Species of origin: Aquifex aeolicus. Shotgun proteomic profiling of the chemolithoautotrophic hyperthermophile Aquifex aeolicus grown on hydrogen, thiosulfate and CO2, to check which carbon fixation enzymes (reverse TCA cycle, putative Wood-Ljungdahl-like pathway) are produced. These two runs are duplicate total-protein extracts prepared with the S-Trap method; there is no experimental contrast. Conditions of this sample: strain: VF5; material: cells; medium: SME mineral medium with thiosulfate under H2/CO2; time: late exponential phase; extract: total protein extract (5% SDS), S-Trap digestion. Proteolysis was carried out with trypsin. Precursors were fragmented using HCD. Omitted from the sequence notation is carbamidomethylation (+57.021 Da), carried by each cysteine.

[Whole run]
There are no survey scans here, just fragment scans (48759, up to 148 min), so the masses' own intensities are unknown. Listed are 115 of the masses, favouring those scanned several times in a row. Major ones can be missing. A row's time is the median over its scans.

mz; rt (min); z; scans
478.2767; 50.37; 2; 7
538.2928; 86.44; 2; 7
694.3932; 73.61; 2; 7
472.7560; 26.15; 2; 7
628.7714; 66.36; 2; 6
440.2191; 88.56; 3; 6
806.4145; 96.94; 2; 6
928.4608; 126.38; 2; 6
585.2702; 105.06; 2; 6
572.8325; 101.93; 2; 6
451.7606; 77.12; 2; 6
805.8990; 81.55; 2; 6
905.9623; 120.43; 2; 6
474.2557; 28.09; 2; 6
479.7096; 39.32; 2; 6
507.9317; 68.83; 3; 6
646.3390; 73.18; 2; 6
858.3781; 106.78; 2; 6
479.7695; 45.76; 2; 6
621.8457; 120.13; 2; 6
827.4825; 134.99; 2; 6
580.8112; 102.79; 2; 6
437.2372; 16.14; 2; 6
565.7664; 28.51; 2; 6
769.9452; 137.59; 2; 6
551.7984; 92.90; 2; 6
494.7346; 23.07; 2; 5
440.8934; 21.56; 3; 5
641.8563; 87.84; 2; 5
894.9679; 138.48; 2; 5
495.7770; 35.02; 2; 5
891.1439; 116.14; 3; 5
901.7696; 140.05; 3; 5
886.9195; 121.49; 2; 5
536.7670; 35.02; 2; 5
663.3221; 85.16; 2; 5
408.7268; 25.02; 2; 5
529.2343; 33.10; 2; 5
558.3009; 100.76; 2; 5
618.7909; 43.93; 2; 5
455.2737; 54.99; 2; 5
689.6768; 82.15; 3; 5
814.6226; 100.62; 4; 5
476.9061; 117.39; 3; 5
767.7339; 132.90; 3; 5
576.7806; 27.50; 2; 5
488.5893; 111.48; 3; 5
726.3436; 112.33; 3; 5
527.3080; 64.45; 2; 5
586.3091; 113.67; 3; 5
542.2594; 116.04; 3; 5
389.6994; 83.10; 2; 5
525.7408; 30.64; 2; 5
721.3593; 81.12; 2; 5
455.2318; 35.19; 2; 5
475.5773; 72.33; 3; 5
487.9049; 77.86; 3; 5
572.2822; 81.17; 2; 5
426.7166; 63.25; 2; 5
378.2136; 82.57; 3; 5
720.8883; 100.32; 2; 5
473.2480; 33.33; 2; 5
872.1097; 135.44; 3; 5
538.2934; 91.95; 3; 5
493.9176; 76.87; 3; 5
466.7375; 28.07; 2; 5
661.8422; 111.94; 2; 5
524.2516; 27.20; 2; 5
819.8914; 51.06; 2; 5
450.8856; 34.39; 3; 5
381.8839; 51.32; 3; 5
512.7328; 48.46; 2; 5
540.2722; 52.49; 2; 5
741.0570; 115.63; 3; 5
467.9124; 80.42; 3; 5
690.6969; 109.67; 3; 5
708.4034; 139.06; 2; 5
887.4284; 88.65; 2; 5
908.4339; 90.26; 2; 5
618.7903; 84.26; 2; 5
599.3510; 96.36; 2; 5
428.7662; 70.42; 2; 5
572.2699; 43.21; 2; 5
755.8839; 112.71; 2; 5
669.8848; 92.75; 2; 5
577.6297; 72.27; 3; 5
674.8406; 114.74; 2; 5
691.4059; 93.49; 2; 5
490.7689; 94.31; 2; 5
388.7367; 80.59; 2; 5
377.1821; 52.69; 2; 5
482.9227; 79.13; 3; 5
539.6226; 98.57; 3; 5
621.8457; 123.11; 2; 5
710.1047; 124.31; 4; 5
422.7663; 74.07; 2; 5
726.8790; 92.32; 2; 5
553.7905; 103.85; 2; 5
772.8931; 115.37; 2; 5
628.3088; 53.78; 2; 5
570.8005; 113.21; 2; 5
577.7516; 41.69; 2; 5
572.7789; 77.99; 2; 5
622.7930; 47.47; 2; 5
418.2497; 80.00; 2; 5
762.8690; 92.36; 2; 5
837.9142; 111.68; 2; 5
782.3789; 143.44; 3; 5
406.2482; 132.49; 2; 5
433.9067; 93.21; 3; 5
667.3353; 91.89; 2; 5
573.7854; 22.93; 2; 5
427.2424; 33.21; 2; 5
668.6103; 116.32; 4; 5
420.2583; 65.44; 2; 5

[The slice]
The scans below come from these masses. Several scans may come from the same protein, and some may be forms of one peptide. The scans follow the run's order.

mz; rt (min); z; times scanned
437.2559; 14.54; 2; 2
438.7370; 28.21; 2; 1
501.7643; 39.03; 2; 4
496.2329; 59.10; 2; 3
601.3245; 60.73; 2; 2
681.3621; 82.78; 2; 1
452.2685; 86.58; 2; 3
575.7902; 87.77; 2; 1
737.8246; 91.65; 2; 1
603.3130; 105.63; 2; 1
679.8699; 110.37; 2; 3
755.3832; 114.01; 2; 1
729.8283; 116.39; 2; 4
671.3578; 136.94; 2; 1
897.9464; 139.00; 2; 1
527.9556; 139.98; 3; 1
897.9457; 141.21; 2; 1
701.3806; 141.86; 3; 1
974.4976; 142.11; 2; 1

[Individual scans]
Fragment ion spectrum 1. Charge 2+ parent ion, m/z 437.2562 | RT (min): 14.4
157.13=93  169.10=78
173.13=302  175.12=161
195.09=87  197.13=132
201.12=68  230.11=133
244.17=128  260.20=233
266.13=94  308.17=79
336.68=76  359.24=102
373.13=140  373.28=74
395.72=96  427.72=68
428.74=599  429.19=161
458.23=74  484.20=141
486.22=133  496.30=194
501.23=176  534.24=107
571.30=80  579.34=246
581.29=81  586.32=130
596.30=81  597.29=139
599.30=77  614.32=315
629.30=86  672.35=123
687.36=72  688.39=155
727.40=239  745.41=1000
Proposed sequence: KGGEEILK - 99%
Peaks accounted for: 260.20: y2 +LK, 373.28: y3 +I, 688.39: y6 +GEE, 745.41: y7 +G, 501.23: b5, 614.32: b6 +I, 727.40: b7 +L, 169.10: b2-NH3, 484.20: b5-NH3, 596.30: b6-H2O, 597.29: b6-NH3, 586.32: a6, 428.74: parent-NH3++, 373.13: internal-GGEE

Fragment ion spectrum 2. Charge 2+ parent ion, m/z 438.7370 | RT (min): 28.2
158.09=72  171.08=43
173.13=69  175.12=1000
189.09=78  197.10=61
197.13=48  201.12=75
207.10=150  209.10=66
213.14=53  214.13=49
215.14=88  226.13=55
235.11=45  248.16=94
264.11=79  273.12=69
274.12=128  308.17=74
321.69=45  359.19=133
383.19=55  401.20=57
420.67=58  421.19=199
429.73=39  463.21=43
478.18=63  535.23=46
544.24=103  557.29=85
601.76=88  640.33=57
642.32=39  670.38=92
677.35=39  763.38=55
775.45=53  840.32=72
Proposed sequence: LKEEGLTS - 90%
Peaks accounted for: 207.10: y2 +TS, 763.38: y7, 557.29: b5, 670.38: b6 +L, 189.09: y2-H2O, 359.19: y4-H2O, 429.73: parent-H2O++

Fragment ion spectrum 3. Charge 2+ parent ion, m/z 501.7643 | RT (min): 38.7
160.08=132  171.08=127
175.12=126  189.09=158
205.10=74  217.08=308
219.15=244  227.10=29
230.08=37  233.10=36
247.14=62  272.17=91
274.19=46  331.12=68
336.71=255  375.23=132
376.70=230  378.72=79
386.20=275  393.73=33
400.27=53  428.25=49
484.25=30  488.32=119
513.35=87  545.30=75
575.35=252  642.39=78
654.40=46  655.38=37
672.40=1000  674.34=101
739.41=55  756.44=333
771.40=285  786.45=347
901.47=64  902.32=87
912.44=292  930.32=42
Proposed sequence: TDNPSLTVR - 99%
Peaks accounted for: 175.12: y1 +R, 274.19: y2 +V, 375.23: y3 +T, 488.32: y4 +L, 575.35: y5 +S, 672.40: y6 +P, 336.71: y6++, 786.45: y7 +N, 393.73: y7++, 901.47: y8 +D, 217.08: b2 +TD, 331.12: b3 +N, 654.40: y6-H2O, 655.38: y6-NH3, 189.09: a2, 230.08: internal-DN

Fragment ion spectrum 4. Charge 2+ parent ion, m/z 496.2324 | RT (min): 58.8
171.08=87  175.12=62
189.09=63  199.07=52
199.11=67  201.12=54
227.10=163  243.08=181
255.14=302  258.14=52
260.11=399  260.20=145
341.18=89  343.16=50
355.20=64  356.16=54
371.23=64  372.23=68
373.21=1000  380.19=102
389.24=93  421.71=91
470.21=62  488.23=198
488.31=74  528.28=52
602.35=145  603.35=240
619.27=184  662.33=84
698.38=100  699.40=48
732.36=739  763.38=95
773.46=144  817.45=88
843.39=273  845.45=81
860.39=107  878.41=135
Proposed sequence: MQLMDPEK - 99%
Peaks accounted for: 373.21: y3 +PEK, 488.23: y4 +D, 619.27: y5 +M, 732.36: y6 +L, 260.11: b2 +MQ, 258.14: y2-H2O, 355.20: y3-H2O, 843.39: y7-NH3, 421.71: y7-H2O++, 243.08: b2-NH3, 356.16: b3-NH3, 199.11: internal-PE-CO, 227.10: internal-PE

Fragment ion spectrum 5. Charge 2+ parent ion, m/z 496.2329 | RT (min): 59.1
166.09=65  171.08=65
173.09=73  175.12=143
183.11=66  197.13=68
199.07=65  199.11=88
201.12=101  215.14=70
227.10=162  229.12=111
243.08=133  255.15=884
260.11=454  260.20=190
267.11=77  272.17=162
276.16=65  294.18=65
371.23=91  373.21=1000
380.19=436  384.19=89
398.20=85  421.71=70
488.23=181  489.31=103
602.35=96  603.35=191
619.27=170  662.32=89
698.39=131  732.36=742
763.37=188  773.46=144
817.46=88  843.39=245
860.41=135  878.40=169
Same precursor as scan 4 and at about the same time. The peaks in common include scan 4's b2, y3, y4, y5 and y6.
Proposed sequence: MQLMDPEK - 99%
Peaks accounted for: 276.16: y2 +EK, 373.21: y3 +P, 488.23: y4 +D, 619.27: y5 +M, 732.36: y6 +L, 860.41: y7 +Q, 260.11: b2 +MQ, 843.39: y7-NH3, 421.71: y7-H2O++, 243.08: b2-NH3, 199.11: internal-PE-CO, 227.10: internal-PE

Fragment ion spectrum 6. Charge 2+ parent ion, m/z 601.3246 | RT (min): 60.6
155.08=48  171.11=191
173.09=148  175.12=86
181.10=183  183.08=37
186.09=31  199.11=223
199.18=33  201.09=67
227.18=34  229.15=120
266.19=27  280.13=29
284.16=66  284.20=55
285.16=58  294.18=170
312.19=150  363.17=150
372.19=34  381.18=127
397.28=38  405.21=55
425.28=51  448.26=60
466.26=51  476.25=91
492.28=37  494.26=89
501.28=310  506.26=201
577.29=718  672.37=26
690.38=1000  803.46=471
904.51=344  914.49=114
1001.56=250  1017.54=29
Proposed sequence: EAPTIIATTER - 99%
Peaks accounted for: 175.12: y1 +R, 405.21: y3 +TE, 506.26: y4 +T, 577.29: y5 +A, 690.38: y6 +I, 803.46: y7 +I, 904.51: y8 +T, 1001.56: y9 +P, 501.28: y9++, 201.09: b2 +EA, 672.37: y6-H2O, 492.28: y9-H2O++, 183.08: b2-H2O, 280.13: b3-H2O, 381.18: b4-H2O, 494.26: b5-H2O, 173.09: a2, 171.11: internal-PT-CO, 181.10: internal-PT-H2O, 199.11: internal-PT, 199.18: internal-II-CO, 227.18: internal-II, 294.18: internal-PTI-H2O, 312.19: internal-PTI, 425.28: internal-PTII

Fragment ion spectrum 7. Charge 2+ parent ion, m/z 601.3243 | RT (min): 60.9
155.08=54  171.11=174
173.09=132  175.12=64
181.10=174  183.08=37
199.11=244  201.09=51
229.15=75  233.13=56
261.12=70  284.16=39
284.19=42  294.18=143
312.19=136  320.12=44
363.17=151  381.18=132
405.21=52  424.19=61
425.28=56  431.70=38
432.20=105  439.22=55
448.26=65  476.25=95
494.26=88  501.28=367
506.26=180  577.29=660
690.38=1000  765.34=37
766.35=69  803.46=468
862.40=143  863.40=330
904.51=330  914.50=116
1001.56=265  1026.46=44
Same precursor as scan 6 and at about the same time. Recurring here: scan 6's y3, y4, y5, y6, y7, y8, y9 and y9++.
Proposed sequence: EAPTIIATTER - 99%
Peaks accounted for: 175.12: y1 +R, 405.21: y3 +TE, 506.26: y4 +T, 577.29: y5 +A, 690.38: y6 +I, 803.46: y7 +I, 904.51: y8 +T, 1001.56: y9 +P, 501.28: y9++, 201.09: b2 +EA, 183.08: b2-H2O, 381.18: b4-H2O, 494.26: b5-H2O, 173.09: a2, 171.11: internal-PT-CO, 181.10: internal-PT-H2O, 199.11: internal-PT, 294.18: internal-PTI-H2O, 312.19: internal-PTI, 425.28: internal-PTII

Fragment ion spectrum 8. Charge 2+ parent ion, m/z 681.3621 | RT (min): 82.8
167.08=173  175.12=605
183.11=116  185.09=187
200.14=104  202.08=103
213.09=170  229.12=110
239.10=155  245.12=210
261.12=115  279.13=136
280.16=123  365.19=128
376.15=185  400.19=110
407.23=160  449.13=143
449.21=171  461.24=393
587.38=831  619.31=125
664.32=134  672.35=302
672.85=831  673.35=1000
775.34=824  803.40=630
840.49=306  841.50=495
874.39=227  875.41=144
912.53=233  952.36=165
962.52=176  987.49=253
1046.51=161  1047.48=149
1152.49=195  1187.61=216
Proposed sequence: RENPYDVLISR - 99%
Peaks accounted for: 175.12: y1 +R, 587.38: y5, 962.52: y8 +PYD, 400.19: b3 +REN, 775.34: b6 +PYD, 874.39: b7 +V, 987.49: b8 +L, 1187.61: b10 +IS, 245.12: y2-NH3, 672.35: parent-H2O++, 672.85: parent-NH3++, 261.12: internal-PY, 376.15: internal-PYD, 673.35: parent-NH3++ 13C

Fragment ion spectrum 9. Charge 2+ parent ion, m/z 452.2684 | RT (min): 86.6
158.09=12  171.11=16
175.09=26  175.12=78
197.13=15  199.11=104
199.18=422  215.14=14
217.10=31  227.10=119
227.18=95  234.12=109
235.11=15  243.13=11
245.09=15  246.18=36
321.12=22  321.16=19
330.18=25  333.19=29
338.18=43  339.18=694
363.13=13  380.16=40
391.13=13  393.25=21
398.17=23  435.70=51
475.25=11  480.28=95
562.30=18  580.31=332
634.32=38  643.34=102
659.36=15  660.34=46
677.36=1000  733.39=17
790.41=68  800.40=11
Proposed sequence: LLPELYR - 99%
Peaks accounted for: 175.12: y1 +R, 338.18: y2 +Y, 580.31: y4 +EL, 677.36: y5 +P, 339.18: y5++, 227.18: b2 +LL, 158.09: y1-NH3, 321.16: y2-NH3, 562.30: y4-H2O, 659.36: y5-H2O, 660.34: y5-NH3, 330.18: y5-H2O++, 199.18: a2, 199.11: internal-PE-CO, 215.14: internal-EL-CO, 227.10: internal-PE, 243.13: internal-EL

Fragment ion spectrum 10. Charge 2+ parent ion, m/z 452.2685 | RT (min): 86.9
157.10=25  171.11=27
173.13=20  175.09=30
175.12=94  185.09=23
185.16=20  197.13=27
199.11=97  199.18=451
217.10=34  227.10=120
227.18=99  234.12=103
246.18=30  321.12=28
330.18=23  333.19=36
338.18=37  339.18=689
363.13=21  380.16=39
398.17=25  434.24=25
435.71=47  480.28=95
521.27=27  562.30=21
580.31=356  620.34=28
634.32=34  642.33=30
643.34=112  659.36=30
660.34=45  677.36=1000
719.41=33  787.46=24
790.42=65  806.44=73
The same precursor as scan 9 and at about the same time. The peaks in common include scan 9's b2, y1, y2, y4, y5 and y5++.
Proposed sequence: LLPELYR - 98%
Peaks accounted for: 175.12: y1 +R, 338.18: y2 +Y, 580.31: y4 +EL, 677.36: y5 +P, 339.18: y5++, 227.18: b2 +LL, 434.24: y3-NH3, 562.30: y4-H2O, 660.34: y5-NH3, 330.18: y5-H2O++, 199.18: a2, 199.11: internal-PE-CO, 227.10: internal-PE

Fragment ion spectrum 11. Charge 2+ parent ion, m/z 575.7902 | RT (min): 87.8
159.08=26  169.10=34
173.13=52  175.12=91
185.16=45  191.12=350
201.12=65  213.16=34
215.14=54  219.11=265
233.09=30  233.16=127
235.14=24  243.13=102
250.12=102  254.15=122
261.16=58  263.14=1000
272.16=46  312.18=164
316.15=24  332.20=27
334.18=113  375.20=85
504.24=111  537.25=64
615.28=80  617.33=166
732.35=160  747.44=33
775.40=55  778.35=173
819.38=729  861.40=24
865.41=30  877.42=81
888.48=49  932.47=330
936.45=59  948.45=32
Proposed sequence: AFISDIEAER - 99%
Peaks accounted for: 175.12: y1 +R, 375.20: y3 +AE, 504.24: y4 +E, 617.33: y5 +I, 732.35: y6 +D, 819.38: y7 +S, 932.47: y8 +I, 219.11: b2 +AF, 332.20: b3 +I, 191.12: a2, 173.13: internal-IS-CO, 201.12: internal-IS, 215.14: internal-IE-CO, 233.16: internal-FI-CO, 243.13: internal-IE, 261.16: internal-FI, 316.15: internal-ISD

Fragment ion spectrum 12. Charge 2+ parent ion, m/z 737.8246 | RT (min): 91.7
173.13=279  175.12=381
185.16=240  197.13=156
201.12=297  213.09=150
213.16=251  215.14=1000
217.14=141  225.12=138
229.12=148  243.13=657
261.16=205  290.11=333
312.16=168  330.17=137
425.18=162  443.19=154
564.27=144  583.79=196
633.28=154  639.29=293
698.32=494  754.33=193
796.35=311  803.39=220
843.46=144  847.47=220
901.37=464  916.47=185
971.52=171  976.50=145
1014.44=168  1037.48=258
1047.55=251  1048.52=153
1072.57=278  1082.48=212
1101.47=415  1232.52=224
Proposed sequence: ELMSLM(ox)DEEAYK - 99%
Peaks accounted for: 639.29: y5, 754.33: y6 +D, 901.37: y7 +M(ox), 1014.44: y8 +L, 1101.47: y9 +S, 1232.52: y10 +M, 243.13: b2 +EL, 1037.48: y9-CH4SO, 225.12: b2-H2O, 443.19: b4-H2O, 215.14: a2

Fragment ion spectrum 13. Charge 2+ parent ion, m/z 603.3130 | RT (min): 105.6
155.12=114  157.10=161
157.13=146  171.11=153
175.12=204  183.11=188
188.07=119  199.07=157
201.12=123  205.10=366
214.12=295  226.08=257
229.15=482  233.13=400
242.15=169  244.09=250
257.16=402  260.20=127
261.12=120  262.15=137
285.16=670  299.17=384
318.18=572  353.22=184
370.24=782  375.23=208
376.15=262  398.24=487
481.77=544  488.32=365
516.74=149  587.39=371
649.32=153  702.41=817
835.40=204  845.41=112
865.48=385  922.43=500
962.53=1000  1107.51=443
Relative to scan 8, the neutral mass is about 156.10 Da lighter. Shared peaks include scan 8's y1, y5 and y8. Shifted by that mass: scan 8's b3 to 244.09 (b2 here).
Proposed sequence: ENPYDVLISR - 99%
Peaks accounted for: 175.12: y1 +R, 262.15: y2 +S, 375.23: y3 +I, 488.32: y4 +L, 587.39: y5 +V, 702.41: y6 +D, 865.48: y7 +Y, 962.53: y8 +P, 481.77: y8++, 244.09: b2 +EN, 226.08: b2-H2O, 376.15: internal-PYD
Further peaks fit a co-eluting peptide: VGQSWEEMLK [z=2] - 157.10: b2, 260.20: y2, 285.16: b3, 649.32: y5, 835.40: y6, 922.43: y7, 1107.51: y9

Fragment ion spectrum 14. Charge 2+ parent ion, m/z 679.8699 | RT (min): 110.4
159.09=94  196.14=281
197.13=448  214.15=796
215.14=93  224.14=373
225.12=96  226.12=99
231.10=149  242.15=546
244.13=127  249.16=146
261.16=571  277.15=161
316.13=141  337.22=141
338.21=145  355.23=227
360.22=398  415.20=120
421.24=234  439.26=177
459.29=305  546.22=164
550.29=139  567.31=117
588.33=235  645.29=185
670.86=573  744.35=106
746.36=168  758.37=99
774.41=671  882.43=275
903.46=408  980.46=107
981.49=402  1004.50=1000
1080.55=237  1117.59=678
Proposed sequence: QLITEWEVVNK - 99%
Peaks accounted for: 261.16: y2 +NK, 360.22: y3 +V, 459.29: y4 +V, 588.33: y5 +E, 774.41: y6 +W, 903.46: y7 +E, 1004.50: y8 +T, 1117.59: y9 +I, 242.15: b2 +QL, 355.23: b3 +I, 244.13: y2-NH3, 550.29: y9-H2O++, 224.14: b2-H2O, 225.12: b2-NH3, 337.22: b3-H2O, 338.21: b3-NH3, 439.26: b4-NH3, 567.31: b5-H2O, 882.43: b7-H2O, 214.15: a2, 670.86: parent-H2O++, 197.13: internal-IT-H2O, 215.14: internal-IT, 231.10: internal-TE, 316.13: internal-EW, 415.20: internal-WEV, 546.22: internal-TEWE, 159.09: imm. W

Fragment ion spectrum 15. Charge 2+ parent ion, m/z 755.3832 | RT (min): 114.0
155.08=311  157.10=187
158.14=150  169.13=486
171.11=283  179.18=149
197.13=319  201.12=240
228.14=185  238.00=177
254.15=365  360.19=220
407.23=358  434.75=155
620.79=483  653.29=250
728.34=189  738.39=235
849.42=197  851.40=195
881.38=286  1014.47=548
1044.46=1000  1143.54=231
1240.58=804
Proposed sequence: VGIPVYEVYEGER - 99%
Peaks accounted for: 653.29: y5, 1044.46: y8 +YEV, 1143.54: y9 +V, 1240.58: y10 +P, 620.79: y10++, 157.10: b2 +VG, 169.13: internal-PV-CO, 171.11: internal-GI, 197.13: internal-PV, 360.19: internal-PVY

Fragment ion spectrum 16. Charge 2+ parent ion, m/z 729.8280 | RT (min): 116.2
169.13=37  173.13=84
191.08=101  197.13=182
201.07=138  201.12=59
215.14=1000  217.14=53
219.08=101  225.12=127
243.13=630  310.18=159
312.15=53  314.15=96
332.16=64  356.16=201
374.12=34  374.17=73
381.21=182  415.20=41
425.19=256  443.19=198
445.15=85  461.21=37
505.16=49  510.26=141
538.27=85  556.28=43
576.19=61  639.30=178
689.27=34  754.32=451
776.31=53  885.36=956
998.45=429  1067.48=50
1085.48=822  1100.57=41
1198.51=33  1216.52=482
Against scan 12, this peptide measures about 15.99 Da lighter. Recurring here: that scan's b2, y5 and y6. Moved by the same mass: that scan's y7 to 885.36, y8 to 998.45, y9 to 1085.48, y10 to 1216.52.
Proposed sequence: ELMSLMDEEAYK - 99%
Peaks accounted for: 310.18: y2 +YK, 381.21: y3 +A, 510.26: y4 +E, 639.30: y5 +E, 754.32: y6 +D, 885.36: y7 +M, 998.45: y8 +L, 1085.48: y9 +S, 1216.52: y10 +M, 243.13: b2 +EL, 374.17: b3 +M, 461.21: b4 +S, 1067.48: y9-H2O, 1198.51: y10-H2O, 225.12: b2-H2O, 356.16: b3-H2O, 556.28: b5-H2O, 215.14: a2, 173.13: internal-SL-CO, 191.08: internal-MS-CO, 201.07: internal-MS-H2O, 201.12: internal-SL, 219.08: internal-MS, 314.15: internal-LMS-H2O, 332.16: internal-LMS, 374.12: internal-DEE, 445.15: internal-DEEA, 505.16: internal-MDEE

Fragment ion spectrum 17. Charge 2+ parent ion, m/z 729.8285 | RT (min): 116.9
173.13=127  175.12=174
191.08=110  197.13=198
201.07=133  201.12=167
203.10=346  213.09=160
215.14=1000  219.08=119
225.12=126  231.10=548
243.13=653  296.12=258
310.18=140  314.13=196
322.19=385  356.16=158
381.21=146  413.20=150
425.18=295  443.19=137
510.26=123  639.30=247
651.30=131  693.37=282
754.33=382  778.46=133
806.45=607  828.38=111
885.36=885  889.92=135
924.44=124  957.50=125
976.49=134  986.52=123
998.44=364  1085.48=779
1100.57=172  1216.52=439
Same precursor as scan 16. Shared peaks include that scan's y3, y4, y5, y6, y7, y8, y9 and y10.
Proposed sequence: ELMSLMDEEAYK - 99%
Peaks accounted for: 310.18: y2 +YK, 381.21: y3 +A, 510.26: y4 +E, 639.30: y5 +E, 754.33: y6 +D, 885.36: y7 +M, 998.44: y8 +L, 1085.48: y9 +S, 1216.52: y10 +M, 243.13: b2 +EL, 225.12: b2-H2O, 356.16: b3-H2O, 215.14: a2, 173.13: internal-SL-CO, 191.08: internal-MS-CO, 201.07: internal-MS-H2O, 201.12: internal-SL, 219.08: internal-MS

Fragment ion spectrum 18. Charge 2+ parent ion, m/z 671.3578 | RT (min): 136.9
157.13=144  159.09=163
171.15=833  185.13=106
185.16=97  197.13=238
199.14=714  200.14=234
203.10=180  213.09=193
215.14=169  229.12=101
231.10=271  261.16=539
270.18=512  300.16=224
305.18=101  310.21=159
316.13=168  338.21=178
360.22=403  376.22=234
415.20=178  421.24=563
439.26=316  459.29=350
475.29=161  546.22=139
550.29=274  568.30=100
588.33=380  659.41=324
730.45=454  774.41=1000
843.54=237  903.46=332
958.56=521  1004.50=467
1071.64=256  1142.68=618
Relative to scan 14, the neutral mass is about 17.02 Da lighter. Recurring here: scan 14's y2, y3, y4, y5, y6, y7 and y8. Shifted by that mass: scan 14's b3 to 338.21.
Proposed sequence: (pyro)-QLITEWEVVNK - 99%
Peaks accounted for: 261.16: y2 +NK, 360.22: y3 +V, 459.29: y4 +V, 588.33: y5 +E, 774.41: y6 +W, 903.46: y7 +E, 1004.50: y8 +T, 338.21: b3 +(pyro)-QLI, 439.26: b4 +T, 568.30: b5 +E, 421.24: b4-H2O, 550.29: b5-H2O, 197.13: a2, 310.21: a3, 203.10: internal-TE-CO, 213.09: internal-TE-H2O, 215.14: internal-IT, 229.12: internal-EV, 231.10: internal-TE, 316.13: internal-EW, 415.20: internal-WEV, 546.22: internal-TEWE, 159.09: imm. W
Further peaks fit a co-eluting peptide: VVALDLAALVAGTK [z=2] - 199.14: b2, 270.18: b3, 305.18: y3, 376.22: y4, 475.29: y5, 659.41: y7, 730.45: y8, 958.56: y10, 1071.64: y11, 1142.68: y12

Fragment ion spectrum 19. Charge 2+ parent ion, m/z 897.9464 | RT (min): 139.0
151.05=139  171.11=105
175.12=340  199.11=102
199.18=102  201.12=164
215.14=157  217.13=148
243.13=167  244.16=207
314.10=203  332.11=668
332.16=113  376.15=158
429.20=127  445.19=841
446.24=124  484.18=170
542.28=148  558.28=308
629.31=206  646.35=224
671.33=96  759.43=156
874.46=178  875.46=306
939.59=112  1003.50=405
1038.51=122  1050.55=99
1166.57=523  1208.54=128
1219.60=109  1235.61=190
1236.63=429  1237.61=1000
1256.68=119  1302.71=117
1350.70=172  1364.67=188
Proposed sequence: SLMVEGGASINWEFVR - 90%
Peaks accounted for: 175.12: y1 +R, 1050.55: y8, 1235.61: y11 +GGA, 1364.67: y12 +E, 201.12: b2 +SL, 332.16: b3 +M

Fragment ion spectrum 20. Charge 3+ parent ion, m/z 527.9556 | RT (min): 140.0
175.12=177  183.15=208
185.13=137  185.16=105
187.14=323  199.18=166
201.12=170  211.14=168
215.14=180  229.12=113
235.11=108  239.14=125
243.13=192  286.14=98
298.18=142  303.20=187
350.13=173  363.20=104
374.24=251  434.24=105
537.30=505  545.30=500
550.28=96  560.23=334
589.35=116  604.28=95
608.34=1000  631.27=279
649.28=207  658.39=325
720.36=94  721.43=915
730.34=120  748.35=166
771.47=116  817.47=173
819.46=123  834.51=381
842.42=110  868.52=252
Proposed sequence: EGLYDAVILAYAGVK - 99%
Peaks accounted for: 303.20: y3 +GVK, 374.24: y4 +A, 537.30: y5 +Y, 608.34: y6 +A, 721.43: y7 +L, 834.51: y8 +I, 649.28: b6, 748.35: b7 +V, 560.23: b5-H2O, 631.27: b6-H2O, 730.34: b7-H2O, 720.36: a7, 185.13: internal-LA, 235.11: internal-AY, 286.14: internal-DAV, 350.13: internal-YDA
Further peaks fit a co-eluting peptide: LEVVSIAPLIGEAIR [z=3] - 175.12: y1, 243.13: b2, 545.30: y5, 658.39: y6, 771.47: y7, 868.52: y8

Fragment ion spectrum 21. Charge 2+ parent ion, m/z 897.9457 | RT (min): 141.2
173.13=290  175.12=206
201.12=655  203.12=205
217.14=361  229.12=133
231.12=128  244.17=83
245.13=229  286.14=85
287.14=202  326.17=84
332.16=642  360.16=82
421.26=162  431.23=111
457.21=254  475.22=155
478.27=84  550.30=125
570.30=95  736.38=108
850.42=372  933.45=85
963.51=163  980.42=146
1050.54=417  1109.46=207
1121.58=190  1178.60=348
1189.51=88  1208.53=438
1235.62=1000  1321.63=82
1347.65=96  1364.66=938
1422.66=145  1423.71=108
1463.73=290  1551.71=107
The same precursor as scan 19, but 2 min later. The peaks in common include scan 19's b2, b3, y1, y8, y11 and y12.
Proposed sequence: SLMVEGGASINWEFVR - 99%
Peaks accounted for: 175.12: y1 +R, 421.26: y3 +FV, 550.30: y4 +E, 736.38: y5 +W, 850.42: y6 +N, 963.51: y7 +I, 1050.54: y8 +S, 1121.58: y9 +A, 1178.60: y10 +G, 1235.62: y11 +G, 1364.66: y12 +E, 1463.73: y13 +V, 201.12: b2 +SL, 332.16: b3 +M, 431.23: b4 +V, 173.13: a2, 203.12: internal-MV-CO, 217.14: internal-LM-CO, 229.12: internal-VE, 231.12: internal-MV, 245.13: internal-LM, 286.14: internal-VEG, 360.16: internal-MVE

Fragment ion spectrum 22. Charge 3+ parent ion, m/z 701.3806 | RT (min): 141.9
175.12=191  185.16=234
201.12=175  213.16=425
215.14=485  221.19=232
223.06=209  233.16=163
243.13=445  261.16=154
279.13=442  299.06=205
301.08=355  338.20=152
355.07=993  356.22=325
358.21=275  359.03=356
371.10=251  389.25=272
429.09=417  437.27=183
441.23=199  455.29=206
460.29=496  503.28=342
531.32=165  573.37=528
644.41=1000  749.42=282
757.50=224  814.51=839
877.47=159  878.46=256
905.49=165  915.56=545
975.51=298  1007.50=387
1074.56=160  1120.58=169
Proposed sequence: no confident match
Some peaks fit a peptide that may have been co-isolated: YGGAITAAMFLEEFVGEGIK [z=3] - 503.28: y5, 749.42: y7, 878.46: y8, 1007.50: y9, 1120.58: y10

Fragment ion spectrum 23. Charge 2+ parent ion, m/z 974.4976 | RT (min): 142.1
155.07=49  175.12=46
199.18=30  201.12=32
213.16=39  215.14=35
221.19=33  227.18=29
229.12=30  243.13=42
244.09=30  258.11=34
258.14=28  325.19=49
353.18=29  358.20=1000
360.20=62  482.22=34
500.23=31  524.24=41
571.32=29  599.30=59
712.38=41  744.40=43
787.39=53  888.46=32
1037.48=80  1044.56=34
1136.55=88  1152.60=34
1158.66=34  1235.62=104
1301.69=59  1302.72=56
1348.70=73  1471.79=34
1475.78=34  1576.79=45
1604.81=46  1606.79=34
Proposed sequence: ELGAEVIVVGDELVDFDK picked at isotope +1 - 90%
Peaks accounted for: 524.24: y4, 1037.48: y9, 1136.55: y10 +V, 1235.62: y11 +V, 1348.70: y12 +I, 1576.79: y14 +EV, 243.13: b2 +EL, 500.23: b5 +GAE, 599.30: b6 +V, 712.38: b7 +I, 353.18: b4-H2O, 482.22: b5-H2O, 215.14: a2, 258.11: internal-GAE

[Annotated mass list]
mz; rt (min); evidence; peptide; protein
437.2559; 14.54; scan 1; KGGEEILK; hemC
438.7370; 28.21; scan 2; LKEEGLTS; aq_1029
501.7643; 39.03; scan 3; TDNPSLTVR; ribD2
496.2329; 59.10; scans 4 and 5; MQLMDPEK; aq_1029
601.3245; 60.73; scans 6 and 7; EAPTIIATTER; ribD2
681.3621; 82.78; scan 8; RENPYDVLISR; hemC
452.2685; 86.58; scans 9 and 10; LLPELYR; ribD2
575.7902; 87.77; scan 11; AFISDIEAER; hemC
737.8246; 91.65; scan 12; ELMSLM(ox)DEEAYK; ribD2
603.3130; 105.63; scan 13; ENPYDVLISR; hemC
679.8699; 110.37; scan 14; QLITEWEVVNK; ribD2
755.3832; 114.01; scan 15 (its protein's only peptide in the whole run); VGIPVYEVYEGER; Outer membrane protein (O66463) (rests on one peptide)
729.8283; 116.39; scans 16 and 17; ELMSLMDEEAYK; ribD2
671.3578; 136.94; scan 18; (pyro)-QLITEWEVVNK; ribD2
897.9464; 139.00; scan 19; SLMVEGGASINWEFVR; ribD2
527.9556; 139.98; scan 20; EGLYDAVILAYAGVK; hemC
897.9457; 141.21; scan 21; SLMVEGGASINWEFVR; ribD2
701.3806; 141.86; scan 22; unknown; -
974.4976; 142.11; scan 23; ELGAEVIVVGDELVDFDK picked at isotope +1; ribD2

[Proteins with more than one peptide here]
- Scans 1, 8, 11, 13 and 20: 5 peptides of Porphobilinogen deaminase (hemC, O66621). These scans cover residues 97-107, 157-171, 255-264 and 291-298 of its 304 residues.
- Scans 2, 4 and 5: 2 peptides of Uncharacterized protein aq_1029 (aq_1029, O67138). These scans cover residues 1-8 and 124-131 of its 131 residues.
- Scans 3, 6, 7, 9, 10, 12, 14, 16, 17, 18, 19, 21 and 23: 7 peptides of 2,5-diamino-6-ribosylamino-4(3H)-pyrimidinone 5'-phosphate reductase (ribD2, O66747). These scans cover residues 28-39, 60-68, 97-107, 118-142, 147-162 and 212-222 of its 224 residues.